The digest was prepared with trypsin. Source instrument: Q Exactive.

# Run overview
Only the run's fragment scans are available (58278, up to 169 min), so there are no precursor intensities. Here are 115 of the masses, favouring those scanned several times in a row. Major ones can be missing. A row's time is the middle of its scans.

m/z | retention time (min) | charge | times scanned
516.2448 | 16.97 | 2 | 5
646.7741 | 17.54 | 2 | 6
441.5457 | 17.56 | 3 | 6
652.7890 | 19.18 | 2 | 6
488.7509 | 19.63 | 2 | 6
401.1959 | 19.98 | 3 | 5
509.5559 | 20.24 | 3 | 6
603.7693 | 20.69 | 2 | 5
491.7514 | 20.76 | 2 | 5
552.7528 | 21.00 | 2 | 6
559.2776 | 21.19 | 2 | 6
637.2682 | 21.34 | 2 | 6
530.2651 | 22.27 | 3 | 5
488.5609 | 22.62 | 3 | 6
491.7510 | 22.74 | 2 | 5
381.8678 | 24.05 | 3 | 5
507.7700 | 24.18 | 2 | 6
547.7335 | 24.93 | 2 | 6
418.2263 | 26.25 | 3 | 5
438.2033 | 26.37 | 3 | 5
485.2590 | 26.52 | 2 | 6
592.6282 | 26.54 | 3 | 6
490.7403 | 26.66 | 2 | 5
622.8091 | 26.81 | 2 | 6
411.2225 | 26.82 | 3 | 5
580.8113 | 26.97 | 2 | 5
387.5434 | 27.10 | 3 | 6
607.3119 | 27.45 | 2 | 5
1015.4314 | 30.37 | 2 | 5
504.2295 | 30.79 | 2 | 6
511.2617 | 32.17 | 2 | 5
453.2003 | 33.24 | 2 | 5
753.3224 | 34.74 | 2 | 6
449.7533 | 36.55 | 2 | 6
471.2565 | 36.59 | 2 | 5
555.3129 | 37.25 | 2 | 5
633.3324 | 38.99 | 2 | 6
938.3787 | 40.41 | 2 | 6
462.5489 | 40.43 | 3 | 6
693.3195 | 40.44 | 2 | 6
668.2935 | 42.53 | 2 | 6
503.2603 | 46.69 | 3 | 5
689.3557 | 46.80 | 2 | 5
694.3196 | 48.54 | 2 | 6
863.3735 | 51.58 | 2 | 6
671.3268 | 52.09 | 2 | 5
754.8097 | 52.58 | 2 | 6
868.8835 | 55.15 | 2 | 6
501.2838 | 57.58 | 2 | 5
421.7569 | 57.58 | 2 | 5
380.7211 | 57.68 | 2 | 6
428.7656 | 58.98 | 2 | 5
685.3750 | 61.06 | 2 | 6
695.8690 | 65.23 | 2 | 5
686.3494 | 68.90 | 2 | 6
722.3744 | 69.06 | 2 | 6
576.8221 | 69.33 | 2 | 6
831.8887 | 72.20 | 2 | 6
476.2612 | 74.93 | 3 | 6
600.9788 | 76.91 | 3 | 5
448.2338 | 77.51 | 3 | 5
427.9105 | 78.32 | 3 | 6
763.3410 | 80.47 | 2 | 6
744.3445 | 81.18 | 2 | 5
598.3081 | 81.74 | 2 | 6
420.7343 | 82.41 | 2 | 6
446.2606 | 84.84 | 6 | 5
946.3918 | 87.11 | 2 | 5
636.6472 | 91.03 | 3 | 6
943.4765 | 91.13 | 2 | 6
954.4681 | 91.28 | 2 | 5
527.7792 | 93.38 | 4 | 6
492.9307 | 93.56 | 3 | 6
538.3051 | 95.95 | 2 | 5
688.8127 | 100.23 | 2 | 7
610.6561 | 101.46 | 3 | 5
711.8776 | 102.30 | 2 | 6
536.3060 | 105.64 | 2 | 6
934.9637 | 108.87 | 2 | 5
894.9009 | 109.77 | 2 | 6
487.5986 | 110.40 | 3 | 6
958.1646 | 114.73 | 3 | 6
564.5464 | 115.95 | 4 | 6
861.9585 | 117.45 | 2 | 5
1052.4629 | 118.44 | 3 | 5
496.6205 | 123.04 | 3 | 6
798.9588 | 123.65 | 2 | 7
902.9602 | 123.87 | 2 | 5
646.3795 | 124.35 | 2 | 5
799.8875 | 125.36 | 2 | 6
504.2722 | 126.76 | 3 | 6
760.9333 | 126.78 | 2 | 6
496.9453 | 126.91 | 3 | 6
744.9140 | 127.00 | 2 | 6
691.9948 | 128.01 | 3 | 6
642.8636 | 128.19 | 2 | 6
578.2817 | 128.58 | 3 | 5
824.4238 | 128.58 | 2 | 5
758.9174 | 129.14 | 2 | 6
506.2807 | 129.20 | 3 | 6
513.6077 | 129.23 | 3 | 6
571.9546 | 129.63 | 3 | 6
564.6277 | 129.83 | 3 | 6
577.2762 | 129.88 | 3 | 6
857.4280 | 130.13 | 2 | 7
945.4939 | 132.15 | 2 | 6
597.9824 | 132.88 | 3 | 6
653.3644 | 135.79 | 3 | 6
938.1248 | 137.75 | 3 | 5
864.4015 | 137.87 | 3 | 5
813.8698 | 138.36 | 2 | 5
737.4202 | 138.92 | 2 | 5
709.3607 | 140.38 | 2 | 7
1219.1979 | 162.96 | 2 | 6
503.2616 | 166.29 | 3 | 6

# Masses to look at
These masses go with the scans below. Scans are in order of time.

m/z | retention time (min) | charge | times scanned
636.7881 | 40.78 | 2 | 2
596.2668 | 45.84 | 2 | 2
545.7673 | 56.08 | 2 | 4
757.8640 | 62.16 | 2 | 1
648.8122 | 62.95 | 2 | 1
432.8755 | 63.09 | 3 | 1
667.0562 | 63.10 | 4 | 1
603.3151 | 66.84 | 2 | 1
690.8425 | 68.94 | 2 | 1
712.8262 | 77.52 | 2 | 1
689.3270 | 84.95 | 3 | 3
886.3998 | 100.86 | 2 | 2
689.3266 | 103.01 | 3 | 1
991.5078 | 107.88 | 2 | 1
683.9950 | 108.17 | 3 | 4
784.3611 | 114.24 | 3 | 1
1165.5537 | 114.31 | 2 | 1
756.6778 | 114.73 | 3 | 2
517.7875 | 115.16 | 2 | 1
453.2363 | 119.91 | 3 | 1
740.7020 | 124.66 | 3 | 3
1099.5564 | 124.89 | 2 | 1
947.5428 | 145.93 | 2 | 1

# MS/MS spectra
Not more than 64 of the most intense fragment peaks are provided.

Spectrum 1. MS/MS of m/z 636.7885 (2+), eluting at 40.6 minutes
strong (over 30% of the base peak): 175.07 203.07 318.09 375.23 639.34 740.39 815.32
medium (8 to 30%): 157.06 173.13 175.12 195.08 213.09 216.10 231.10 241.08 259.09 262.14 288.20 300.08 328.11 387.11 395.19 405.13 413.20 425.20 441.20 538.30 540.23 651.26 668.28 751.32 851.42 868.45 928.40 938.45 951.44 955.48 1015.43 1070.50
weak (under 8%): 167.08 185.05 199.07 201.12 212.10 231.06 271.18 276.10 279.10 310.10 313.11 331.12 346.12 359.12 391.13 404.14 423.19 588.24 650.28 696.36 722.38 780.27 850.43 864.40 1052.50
Peak annotations:
740.39,y6
203.07,b2
639.34,y5
318.09,b3
375.23,y3
175.07,a2
868.45,y7
538.30,y4
955.48,y8
1070.50,y9
173.13,int. SI-28
175.12,y1
851.42,y7-17
405.13,b4
387.11,b4-18
288.20,y2
216.10,int. SQ
300.08,b3-18
938.45,y8-17
313.11,int. DSQ-18
185.05,b2-18
201.12,int. SI
231.06,int. DD
1052.50,y9-18
722.38,y6-18
271.18,y2-17
331.12,int. DSQ
Rank 1: SDDSQTTYSIR - 99%

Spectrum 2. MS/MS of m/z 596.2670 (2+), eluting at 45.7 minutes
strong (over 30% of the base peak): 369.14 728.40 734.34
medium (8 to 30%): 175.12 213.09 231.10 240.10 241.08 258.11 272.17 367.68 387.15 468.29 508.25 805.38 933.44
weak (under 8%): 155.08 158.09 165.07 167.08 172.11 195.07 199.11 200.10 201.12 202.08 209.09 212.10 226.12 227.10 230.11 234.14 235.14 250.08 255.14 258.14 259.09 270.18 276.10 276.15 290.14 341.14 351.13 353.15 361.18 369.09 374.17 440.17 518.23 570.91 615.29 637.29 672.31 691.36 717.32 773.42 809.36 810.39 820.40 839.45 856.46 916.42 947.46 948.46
Peak annotations:
734.34,y6
369.14,b3-18
805.38,y7
508.25,y4
175.12,y1
241.08,b2-18
231.10,a2
933.44,y8
258.11,int. EQ
387.15,b3
240.10,int. EQ-18
367.68,y6(2+)
361.18,y3
259.09,b2
227.10,int. PE
637.29,y5
440.17,b4-18
200.10,int. QA
172.11,int. QA-28
374.17,int. PEF
717.32,y6-17
230.11,int. EQ-28
199.11,int. PE-28
290.14,y2
158.09,y1-17
209.09,int. PE-18
Rank 1: EEQAPEFADR - 99%

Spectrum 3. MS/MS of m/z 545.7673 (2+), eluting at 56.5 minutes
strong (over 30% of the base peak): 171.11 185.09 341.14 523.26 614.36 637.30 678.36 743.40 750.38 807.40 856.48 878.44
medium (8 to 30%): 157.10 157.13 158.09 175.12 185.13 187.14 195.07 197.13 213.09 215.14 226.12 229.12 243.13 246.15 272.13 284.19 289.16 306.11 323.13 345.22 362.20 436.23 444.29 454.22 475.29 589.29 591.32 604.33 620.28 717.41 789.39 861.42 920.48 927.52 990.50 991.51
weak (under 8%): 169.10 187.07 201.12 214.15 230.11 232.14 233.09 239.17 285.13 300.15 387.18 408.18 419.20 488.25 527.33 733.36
Peak annotations:
637.30,y6
750.38,y7
523.26,y5
185.09,a2
341.14,b3
878.44,y8
175.12,y1
289.16,y3
861.42,y8-17
436.23,y4
213.09,b2
226.12,int. PQ
195.07,b2-18
323.13,b3-18
620.28,y6-17
158.09,y1-17
454.22,b4
272.13,y3-17
488.25,y9(2+)
733.36,y7-17
232.14,y2
419.20,y4-17
Rank 1: DPQLNSFGGR - 99%

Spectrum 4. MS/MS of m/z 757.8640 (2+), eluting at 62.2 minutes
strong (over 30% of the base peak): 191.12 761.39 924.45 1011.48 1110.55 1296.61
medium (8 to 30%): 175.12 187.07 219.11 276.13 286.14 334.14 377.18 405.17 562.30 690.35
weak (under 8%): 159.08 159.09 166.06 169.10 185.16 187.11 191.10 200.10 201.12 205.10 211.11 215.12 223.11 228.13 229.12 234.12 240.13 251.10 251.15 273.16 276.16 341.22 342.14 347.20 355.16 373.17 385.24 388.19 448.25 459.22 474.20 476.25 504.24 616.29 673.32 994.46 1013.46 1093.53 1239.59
Peak annotations:
1011.48,y9
761.39,y7
1110.55,y10
191.12,a2
924.45,y8
1296.61,y12
219.11,b2
405.17,b4
690.35,y6
276.13,b3
334.14,int. FGE
187.07,int. GE
562.30,y5
286.14,int. GEV
175.12,y1
377.18,a4
205.10,int. FG
347.20,y3
276.16,y2
476.25,a5
1239.59,y11
201.12,int. EV-28
673.32,y6-17
448.25,y4
504.24,b5
373.17,int. GEVS
229.12,int. EV
159.08,int. GE-28
187.11,int. VS
1093.53,y10-17
994.46,y9-17
251.10,int. SY
223.11,int. SY-28
200.10,int. AQ
211.11,int. EV-18
169.10,int. VS-18
Rank 1: AFGEVSYAQNTATR - 99%

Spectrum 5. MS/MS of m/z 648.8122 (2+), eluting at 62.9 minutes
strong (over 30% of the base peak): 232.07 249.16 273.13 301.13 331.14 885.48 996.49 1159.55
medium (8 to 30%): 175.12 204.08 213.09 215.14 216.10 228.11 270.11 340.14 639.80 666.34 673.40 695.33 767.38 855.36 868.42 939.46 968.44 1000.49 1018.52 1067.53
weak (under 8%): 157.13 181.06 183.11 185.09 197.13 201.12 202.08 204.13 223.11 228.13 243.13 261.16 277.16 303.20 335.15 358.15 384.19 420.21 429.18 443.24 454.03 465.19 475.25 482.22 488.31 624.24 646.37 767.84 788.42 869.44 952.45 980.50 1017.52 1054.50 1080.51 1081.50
Peak annotations:
996.49,y9
273.13,a2
301.13,b2
1159.55,y10
939.46,y8
175.12,y1
868.42,y7
340.14,b3-18
767.38,y6
666.34,y5
639.80,precursor-18(2+)
465.19,y3-17
358.15,b3
482.22,y3
335.15,y2
429.18,b4
Rank 1: HYGATTAIFC[Carbamidomethyl]R - 99%

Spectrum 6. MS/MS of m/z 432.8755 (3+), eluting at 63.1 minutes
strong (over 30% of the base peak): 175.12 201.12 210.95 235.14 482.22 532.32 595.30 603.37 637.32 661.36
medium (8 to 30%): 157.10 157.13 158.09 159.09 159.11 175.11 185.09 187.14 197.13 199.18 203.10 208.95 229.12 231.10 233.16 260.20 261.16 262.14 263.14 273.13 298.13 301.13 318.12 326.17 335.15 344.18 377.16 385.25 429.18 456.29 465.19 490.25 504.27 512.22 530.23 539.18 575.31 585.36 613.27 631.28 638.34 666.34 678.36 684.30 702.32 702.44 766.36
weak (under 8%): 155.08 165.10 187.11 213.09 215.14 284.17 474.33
Same neutral mass as scan 5, at another charge and at about the same time. Shared peaks include that scan's b2, b4, y1, y2, y3 and y5.
Peak annotations:
482.22,y3
595.30,y4
175.12,y1
335.15,y2
666.34,y5
512.22,b5-18
301.13,b2
613.27,b6-18
318.12,y2-17
273.13,a2
429.18,b4
702.32,b7
158.09,y1-17
465.19,y3-17
631.28,b6
684.30,b7-18
530.23,b5
Rank 1: HYGATTAIFC[Carbamidomethyl]R - 99%

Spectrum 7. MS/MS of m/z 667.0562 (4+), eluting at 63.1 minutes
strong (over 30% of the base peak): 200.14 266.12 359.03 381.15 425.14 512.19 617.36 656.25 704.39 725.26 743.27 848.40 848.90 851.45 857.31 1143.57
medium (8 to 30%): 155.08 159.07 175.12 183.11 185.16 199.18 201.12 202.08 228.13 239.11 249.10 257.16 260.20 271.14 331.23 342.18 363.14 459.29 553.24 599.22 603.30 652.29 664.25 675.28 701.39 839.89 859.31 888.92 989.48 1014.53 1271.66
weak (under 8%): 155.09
Peak annotations:
857.31,b8
704.39,y7
848.90,y15(2+)+i
725.26,b7-18
617.36,y6
848.40,y15(2+)
266.12,b2
200.14,int. NI-28
743.27,b7
851.45,y8
1143.57,y10
656.25,b6
512.19,b4
425.14,int. GDDH
381.15,b3
599.22,b5
1271.66,y11
363.14,b3-18
260.20,y2
1014.53,y9
202.08,int. SN
331.23,y3
228.13,int. NI
249.10,b2-17
839.89,y15-17(2+)
459.29,y4
159.07,int. GT
Rank 1: HQDMSGSNIGDDHKEYFSGTQALK - 99%

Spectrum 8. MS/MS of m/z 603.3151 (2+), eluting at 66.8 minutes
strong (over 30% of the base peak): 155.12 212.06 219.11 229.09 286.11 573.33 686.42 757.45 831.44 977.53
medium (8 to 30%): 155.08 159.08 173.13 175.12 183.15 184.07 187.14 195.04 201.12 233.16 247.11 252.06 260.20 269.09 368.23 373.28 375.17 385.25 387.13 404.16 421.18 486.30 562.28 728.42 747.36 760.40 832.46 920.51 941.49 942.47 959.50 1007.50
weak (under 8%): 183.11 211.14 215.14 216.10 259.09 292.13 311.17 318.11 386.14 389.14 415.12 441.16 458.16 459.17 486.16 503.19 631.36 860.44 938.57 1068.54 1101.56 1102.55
Peak annotations:
757.45,y7
573.33,y5
229.09,b2
686.42,y6
977.53,y9
286.11,b3
212.06,b2-17
920.51,y8
385.25,y3
175.12,y1
173.13,int. IS-28
201.12,int. IS
368.23,y3-17
269.09,b3-17
183.15,int. PI-28
486.30,y4
292.13,int. GYA
211.14,int. PI
183.11,int. IS-18
503.19,b5-17
Rank 1: NNGYAISTPIR - 99%

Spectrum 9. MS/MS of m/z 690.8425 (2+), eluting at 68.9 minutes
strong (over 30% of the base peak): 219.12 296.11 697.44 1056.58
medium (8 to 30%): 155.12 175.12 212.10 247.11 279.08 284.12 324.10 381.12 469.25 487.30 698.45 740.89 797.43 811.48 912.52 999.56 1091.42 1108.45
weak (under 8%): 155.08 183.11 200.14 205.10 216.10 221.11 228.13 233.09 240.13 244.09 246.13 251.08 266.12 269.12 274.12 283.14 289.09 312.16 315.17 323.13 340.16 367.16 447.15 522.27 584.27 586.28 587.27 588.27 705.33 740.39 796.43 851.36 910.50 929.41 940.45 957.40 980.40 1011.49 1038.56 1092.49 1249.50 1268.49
Peak annotations:
296.11,a2
697.44,y6
1056.58,y10
912.52,y8
381.12,b3
811.48,y7
175.12,y1
324.10,b2
212.10,int. NP
999.56,y9
487.30,y4
200.14,int. IN-28
228.13,int. IN
1038.56,y10-18
216.10,int. TN
Rank 1: C[Carbamidomethyl]YGSTNPINVVR at M+1 - 99%

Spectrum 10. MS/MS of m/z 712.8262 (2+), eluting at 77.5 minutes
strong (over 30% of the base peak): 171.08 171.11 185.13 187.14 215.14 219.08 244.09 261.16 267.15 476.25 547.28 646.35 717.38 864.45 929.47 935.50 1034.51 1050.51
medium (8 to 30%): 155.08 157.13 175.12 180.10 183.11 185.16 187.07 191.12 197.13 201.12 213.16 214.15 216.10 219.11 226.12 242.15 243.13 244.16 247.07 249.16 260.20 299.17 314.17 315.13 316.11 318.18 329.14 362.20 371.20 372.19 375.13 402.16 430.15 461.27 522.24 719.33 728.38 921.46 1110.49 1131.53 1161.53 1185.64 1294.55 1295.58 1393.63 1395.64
Peak annotations:
547.28,y5
717.38,y7
219.08,a2
864.45,y8
476.25,y4
646.35,y6
261.16,y2
1050.51,y10
935.50,y9
247.07,b2
372.19,y3-17
375.13,b3
1161.53,y11-17
242.15,int. AVA
318.18,int. FAV
371.20,y3-18
315.13,int. QDA
Rank 1: DMQDAFAVASQNK - 99%

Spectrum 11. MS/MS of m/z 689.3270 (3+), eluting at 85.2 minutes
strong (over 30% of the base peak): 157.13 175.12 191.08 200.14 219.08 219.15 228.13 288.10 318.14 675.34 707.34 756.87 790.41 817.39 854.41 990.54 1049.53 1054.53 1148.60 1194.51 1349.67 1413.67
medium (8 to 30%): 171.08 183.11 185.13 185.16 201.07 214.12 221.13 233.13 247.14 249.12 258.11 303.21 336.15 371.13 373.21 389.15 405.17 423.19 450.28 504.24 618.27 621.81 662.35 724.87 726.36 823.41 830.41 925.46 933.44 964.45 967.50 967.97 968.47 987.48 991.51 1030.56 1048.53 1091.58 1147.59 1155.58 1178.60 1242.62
Peak annotations:
191.08,a2
175.12,y1
854.41,y6
219.08,b2
707.34,y12(2+)
318.14,int. STF-18
1054.53,y8
1349.67,y12-64
1413.67,y12
756.87,y13(2+)
288.10,b3-18
790.41,y6-64
675.34,y12-64(2+)
1155.58,y9
724.87,y13-64(2+)
830.41,y14(2+)
968.47,y17(2+)+i
303.21,y2
1091.58,y9-64
726.36,y5
201.07,b2-18
336.15,int. STF
389.15,b4-18
967.50,y7
1242.62,y10
423.19,int. SSTF
967.97,y17(2+)
450.28,y3
621.81,y10(2+)
Rank 1: MSSTFVGNSTSIQEM[Oxidation]FKR - 99%

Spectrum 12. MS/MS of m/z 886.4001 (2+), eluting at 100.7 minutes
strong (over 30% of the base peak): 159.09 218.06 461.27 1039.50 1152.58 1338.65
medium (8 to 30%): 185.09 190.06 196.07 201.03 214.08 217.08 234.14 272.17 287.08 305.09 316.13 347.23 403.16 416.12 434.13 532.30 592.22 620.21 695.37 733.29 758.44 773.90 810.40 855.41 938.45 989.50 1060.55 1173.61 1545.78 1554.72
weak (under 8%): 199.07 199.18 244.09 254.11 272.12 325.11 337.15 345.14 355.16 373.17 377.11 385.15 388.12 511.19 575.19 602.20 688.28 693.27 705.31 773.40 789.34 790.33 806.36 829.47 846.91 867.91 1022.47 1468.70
Peak annotations:
1039.50,y9
1152.58,y10
810.40,y6
620.21,b5
592.22,a5
733.29,b6
1022.47,y9-17
790.33,b7
602.20,b5-18
Rank 1: GE[Methyl]MQC[Carbamidomethyl]IGATTLEEYR - 35%

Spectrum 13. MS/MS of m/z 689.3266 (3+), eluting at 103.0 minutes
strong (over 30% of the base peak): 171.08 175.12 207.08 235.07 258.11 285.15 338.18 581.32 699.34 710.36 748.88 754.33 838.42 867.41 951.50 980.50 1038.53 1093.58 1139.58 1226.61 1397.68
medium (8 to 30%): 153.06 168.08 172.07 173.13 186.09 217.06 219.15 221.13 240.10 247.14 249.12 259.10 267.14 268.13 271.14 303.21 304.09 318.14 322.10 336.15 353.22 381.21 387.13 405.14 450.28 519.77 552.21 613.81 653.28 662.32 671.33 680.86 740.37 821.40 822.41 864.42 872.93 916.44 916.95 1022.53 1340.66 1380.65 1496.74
The same precursor as scan 11, but 18 min later. A modification may sit on another residue here, which would move the fragments between the two sites. The peaks in common include that scan's y1, y2 and y3.
Peak annotations:
235.07,b2
838.42,y6
1038.53,y8
1397.68,y12
699.34,y12(2+)
207.08,a2
175.12,y1
710.36,y5
951.50,y7
1139.58,y9
581.32,y4
171.08,b2-64
748.88,y13(2+)
1226.61,y10
258.11,b3-64
318.14,int. STF-18
450.28,y3
219.15,int. FV-28
221.13,int. TF-28
822.41,y14(2+)
249.12,int. TF
1340.66,y11
1380.65,y12-17
217.06,b2-18
303.21,y2
916.95,y16(2+)+i
821.40,y6-17
1496.74,y13
322.10,b3
662.32,y11-17(2+)
405.14,b4-18
916.44,y16(2+)
336.15,int. STF
740.37,y13-17(2+)
271.14,int. VGN
304.09,b3-18
247.14,int. FV
613.81,y10(2+)
259.10,int. GNS
872.93,y15(2+)
172.07,int. GN
552.21,b5-18
519.77,y8(2+)
864.42,y15-17(2+)
Rank 1: M[Oxidation]SSTFVGNSTSIQEMFKR - 99%

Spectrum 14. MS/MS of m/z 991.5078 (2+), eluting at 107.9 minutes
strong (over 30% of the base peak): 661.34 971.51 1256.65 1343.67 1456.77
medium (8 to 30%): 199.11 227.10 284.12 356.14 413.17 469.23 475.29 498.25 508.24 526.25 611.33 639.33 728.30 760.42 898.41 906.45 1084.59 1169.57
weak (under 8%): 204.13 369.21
Peak annotations:
971.51,y10
1343.67,y14
1256.65,y13
661.34,y7
1456.77,y15
356.14,int. PEE
1084.59,y11
526.25,b5
284.12,int. GPE
508.24,b5-18
413.17,int. GPEE
469.23,int. PEEI
611.33,a6
639.33,b6
906.45,y18(2+)
227.10,int. PE
898.41,b9
199.11,int. PE-28
760.42,y8
475.29,y5
498.25,a5
204.13,y2
Rank 1: LGPEEISGDIPNVGESALGK - 99%

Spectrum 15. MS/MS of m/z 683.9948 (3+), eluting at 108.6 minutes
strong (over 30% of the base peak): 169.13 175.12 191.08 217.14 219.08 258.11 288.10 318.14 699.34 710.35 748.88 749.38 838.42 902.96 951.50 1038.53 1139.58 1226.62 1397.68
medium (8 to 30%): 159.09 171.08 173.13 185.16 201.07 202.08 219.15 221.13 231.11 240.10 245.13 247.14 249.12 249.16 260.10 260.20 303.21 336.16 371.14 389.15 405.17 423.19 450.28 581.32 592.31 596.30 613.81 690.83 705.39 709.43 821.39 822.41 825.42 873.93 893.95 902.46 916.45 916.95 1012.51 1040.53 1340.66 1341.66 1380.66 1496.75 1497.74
Against scan 13, this peptide measures about 16.00 Da lighter. Recurring here: scan 13's y10(2+), y11, y12, y12(2+), y13, y13(2+), y14(2+) and y16(2+). Moved by the same mass: that scan's b2 to 219.08.
Peak annotations:
838.42,y6
1397.68,y12
191.08,a2
1038.53,y8
699.34,y12(2+)
175.12,y1
219.08,b2
318.14,int. STF-18
749.38,y13(2+)+i
1139.58,y9
951.50,y7
258.11,int. QE
748.88,y13(2+)
288.10,b3-18
1226.62,y10
249.12,int. TF
221.13,int. TF-28
219.15,int. FV-28
581.32,y4
450.28,y3
822.41,y14(2+)
389.15,b4-18
1497.74,y13+i
1341.66,y11+i
336.16,int. STF
303.21,y2
916.95,y16(2+)+i
1496.75,y13
1340.66,y11
240.10,int. QE-18
1380.66,y12-17
247.14,int. FV
202.08,int. NS
613.81,y10(2+)
916.45,y16(2+)
231.11,int. TF-18
690.83,y12-17(2+)
423.19,int. SSTF
201.07,b2-18
821.39,y6-17
Rank 1: MSSTFVGNSTSIQEMFKR - 99%

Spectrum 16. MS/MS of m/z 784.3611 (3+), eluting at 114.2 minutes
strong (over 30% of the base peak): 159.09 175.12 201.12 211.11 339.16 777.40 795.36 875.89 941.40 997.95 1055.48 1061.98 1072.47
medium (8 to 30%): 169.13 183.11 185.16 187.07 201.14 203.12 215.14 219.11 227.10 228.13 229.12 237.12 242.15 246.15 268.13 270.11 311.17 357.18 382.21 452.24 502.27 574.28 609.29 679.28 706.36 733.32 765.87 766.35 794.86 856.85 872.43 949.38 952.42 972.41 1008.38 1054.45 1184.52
Peak annotations:
201.12,a2
777.40,y8
1061.98,y20(2+)
941.40,y17(2+)
175.12,y1
339.16,b4-18
875.89,y16(2+)
211.11,b2-18
997.95,y18(2+)
1055.48,y10
502.27,y5
452.24,b5-18
268.13,b3-18
357.18,b4
706.36,y7
187.07,int. DA
229.12,b2
382.21,int. VGQP
242.15,int. GAL
219.11,int. FA
228.13,int. VGA
Rank 1: EVGALMYVGQPEYDAGFAAGQR and a sodium ion in place of a proton (+21.982 Da), position not fixed by the fragments - 40%

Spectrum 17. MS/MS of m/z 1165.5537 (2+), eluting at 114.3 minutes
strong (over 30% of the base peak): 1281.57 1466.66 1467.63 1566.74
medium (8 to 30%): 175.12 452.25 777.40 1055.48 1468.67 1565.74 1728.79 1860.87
Peak annotations:
1281.57,y12
1466.66,y14
1566.74,y15+i
777.40,y8
1565.74,y15
1055.48,y10
1728.79,y16
452.25,b5-18
175.12,y1
Rank 1: EVGALMYVGQPEYDAGFAAGQR at M+1 - 90%

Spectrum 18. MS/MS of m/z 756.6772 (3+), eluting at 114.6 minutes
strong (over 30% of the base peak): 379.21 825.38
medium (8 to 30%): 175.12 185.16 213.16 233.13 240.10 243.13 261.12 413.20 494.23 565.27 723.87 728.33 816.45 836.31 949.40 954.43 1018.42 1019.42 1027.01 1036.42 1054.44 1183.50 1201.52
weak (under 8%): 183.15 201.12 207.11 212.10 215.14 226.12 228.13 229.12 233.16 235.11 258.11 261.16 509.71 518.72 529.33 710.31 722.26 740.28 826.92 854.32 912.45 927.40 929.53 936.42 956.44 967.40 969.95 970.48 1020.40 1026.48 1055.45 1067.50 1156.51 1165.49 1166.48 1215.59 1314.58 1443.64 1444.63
Peak annotations:
825.38,y7
379.21,y3
565.27,y5
728.33,y6
954.43,y8
233.13,int. PY-28
413.20,y7(2+)
1036.42,b9-18
175.12,y1
494.23,y4
1183.50,b10-18
836.31,b7-18
240.10,b2-18
243.13,int. LE
1054.44,b9
1201.52,b10
261.12,int. PY
949.40,b8-18
854.32,b7
967.40,b8
207.11,int. SF-28
518.72,b9-18(2+)
233.16,int. FL-28
235.11,int. SF
1067.50,y9
215.14,int. LE-28
936.42,y8-18
740.28,b6
1444.63,b12+i
710.31,y6-18
258.11,b2
1443.64,b12
1314.58,b11
261.16,int. FL
722.26,b6-18
228.13,int. NI
201.12,int. IS
Rank 1: EQTDEHNISFLEPYADGFR - 99%

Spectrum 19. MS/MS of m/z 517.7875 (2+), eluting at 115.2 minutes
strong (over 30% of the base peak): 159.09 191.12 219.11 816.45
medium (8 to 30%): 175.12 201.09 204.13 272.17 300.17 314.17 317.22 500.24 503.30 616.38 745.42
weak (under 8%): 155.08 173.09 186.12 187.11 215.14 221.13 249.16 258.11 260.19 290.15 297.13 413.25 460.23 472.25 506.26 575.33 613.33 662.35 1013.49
Peak annotations:
191.12,a2
219.11,b2
816.45,y7
159.09,W immonium
317.22,y3
204.13,y2
500.24,int. AELW
503.30,y4
314.17,int. AEL
745.42,y6
616.38,y5
300.17,int. LW
201.09,int. AE
272.17,int. LW-28
290.15,b3
173.09,int. AE-28
413.25,int. LWL
186.12,y2-18
187.11,y2-17
Rank 1: AFAELWLGK - 99%

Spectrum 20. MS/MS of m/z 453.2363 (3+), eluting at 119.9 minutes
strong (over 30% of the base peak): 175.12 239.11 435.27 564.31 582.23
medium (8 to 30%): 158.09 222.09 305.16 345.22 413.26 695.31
Peak annotations:
564.31,y4
175.12,y1
435.27,y3
582.23,b5
239.11,b2
695.31,b6
305.16,y2-17
158.09,y1-17
Rank 1: THPDMLVELFR - 99%

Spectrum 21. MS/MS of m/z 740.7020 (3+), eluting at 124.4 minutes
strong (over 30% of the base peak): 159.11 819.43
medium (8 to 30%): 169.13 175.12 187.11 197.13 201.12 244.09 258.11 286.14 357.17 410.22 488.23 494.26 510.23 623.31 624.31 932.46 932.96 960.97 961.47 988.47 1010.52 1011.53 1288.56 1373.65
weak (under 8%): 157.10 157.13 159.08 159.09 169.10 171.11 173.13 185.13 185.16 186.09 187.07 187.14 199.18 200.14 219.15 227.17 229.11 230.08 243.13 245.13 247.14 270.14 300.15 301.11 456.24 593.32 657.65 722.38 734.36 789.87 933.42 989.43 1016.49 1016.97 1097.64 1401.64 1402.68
Peak annotations:
819.43,y7
623.31,y5
1288.56,b14
961.47,y19(2+)+i
357.17,b4
175.12,y1
510.23,y4
1373.65,a15
258.11,int. DAA
960.97,y19(2+)
932.96,y18(2+)+i
410.22,y7(2+)
932.46,y18(2+)
722.38,y6
187.07,b2
1401.64,b15
300.15,b3
734.36,y14(2+)
159.08,a2
Rank 1: DAIGPAIDAAANEGIPVIGYDR plus a sodium ion in place of a proton (+21.982 Da), site not determined - 40%

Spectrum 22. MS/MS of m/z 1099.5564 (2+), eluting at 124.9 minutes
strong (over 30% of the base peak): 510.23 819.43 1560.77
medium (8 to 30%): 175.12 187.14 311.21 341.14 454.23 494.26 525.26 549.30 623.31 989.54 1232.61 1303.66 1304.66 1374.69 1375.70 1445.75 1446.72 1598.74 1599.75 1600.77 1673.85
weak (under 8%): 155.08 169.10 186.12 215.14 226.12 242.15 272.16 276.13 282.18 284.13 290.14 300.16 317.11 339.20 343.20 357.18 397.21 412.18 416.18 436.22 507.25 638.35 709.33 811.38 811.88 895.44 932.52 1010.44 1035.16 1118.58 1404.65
Peak annotations:
819.43,y7
1560.77,y15
510.23,y4
989.54,y9
1445.75,y14
1304.66,y12+i
1303.66,y12
1374.69,y13
1375.70,y13+i
1232.61,y11
454.23,b5
525.26,b6
175.12,y1
623.31,y5
1673.85,y16
226.12,int. GPA
397.21,int. PAID
1118.58,y10
932.52,y8
638.35,b7
339.20,int. AIGP
507.25,b6-18
357.18,b4
169.10,int. PA
155.08,int. GP
895.44,b10
290.14,y2
436.22,b5-18
282.18,int. PAI
300.16,b3
272.16,a3
242.15,int. AIG
Rank 1: DAIGPAIDAAANEGIPVIGYDR - 99%

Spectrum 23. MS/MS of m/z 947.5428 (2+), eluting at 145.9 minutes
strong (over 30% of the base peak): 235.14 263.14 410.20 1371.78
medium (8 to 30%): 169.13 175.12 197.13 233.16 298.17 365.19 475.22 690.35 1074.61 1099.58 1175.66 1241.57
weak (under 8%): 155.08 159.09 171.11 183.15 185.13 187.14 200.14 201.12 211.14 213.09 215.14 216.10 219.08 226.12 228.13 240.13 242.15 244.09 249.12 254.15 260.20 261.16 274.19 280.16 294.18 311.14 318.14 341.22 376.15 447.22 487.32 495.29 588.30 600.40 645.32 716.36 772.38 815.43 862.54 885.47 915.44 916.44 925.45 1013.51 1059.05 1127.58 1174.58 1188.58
Peak annotations:
263.14,b2
410.20,b3
1371.78,y12
235.14,a2
1074.61,y9
197.13,int. PV
298.17,int. PVT
169.13,int. PV-28
233.16,int. FL-28
1175.66,y10
475.22,int. PDYV
588.30,int. PDYVI
201.12,int. VT
311.14,int. YF
862.54,y7
600.40,y5
487.32,y4
341.22,int. VIQ
716.36,int. PDYVIQ
376.15,int. PDY
280.16,int. PVT-18
200.14,int. QV-28
242.15,int. IQ
228.13,int. QV
261.16,int. FL
213.09,int. PD
183.15,int. LP-28
211.14,int. LP
260.20,y2
Rank 1: VYFLPVTPDYVIQVLK - 99%

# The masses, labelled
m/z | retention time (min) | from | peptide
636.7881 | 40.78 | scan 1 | SDDSQTTYSIR
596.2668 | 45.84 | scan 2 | EEQAPEFADR
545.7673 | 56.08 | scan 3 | DPQLNSFGGR
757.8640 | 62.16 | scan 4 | AFGEVSYAQNTATR
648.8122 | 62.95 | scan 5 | HYGATTAIFC[Carbamidomethyl]R
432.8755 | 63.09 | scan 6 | HYGATTAIFC[Carbamidomethyl]R
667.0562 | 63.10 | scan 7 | HQDMSGSNIGDDHKEYFSGTQALK
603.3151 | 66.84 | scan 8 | NNGYAISTPIR
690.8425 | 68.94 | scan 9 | C[Carbamidomethyl]YGSTNPINVVR at M+1
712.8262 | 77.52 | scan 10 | DMQDAFAVASQNK
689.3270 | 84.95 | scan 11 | MSSTFVGNSTSIQEM[Oxidation]FKR
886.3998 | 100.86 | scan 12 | GE[Methyl]MQC[Carbamidomethyl]IGATTLEEYR (only a guess)
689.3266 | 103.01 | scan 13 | M[Oxidation]SSTFVGNSTSIQEMFKR
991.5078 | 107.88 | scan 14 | LGPEEISGDIPNVGESALGK
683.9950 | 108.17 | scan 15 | MSSTFVGNSTSIQEMFKR
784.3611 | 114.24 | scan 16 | EVGALMYVGQPEYDAGFAAGQR, carrying a sodium ion in place of a proton (+21.982 Da) at an undetermined site (only a guess)
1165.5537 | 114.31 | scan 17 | EVGALMYVGQPEYDAGFAAGQR at M+1
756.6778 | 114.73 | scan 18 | EQTDEHNISFLEPYADGFR
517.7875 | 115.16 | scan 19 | AFAELWLGK
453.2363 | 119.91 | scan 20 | THPDMLVELFR
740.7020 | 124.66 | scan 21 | DAIGPAIDAAANEGIPVIGYDR with a sodium ion in place of a proton (+21.982 Da) (unlocalised) (only a guess)
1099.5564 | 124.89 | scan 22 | DAIGPAIDAAANEGIPVIGYDR
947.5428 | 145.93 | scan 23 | VYFLPVTPDYVIQVLK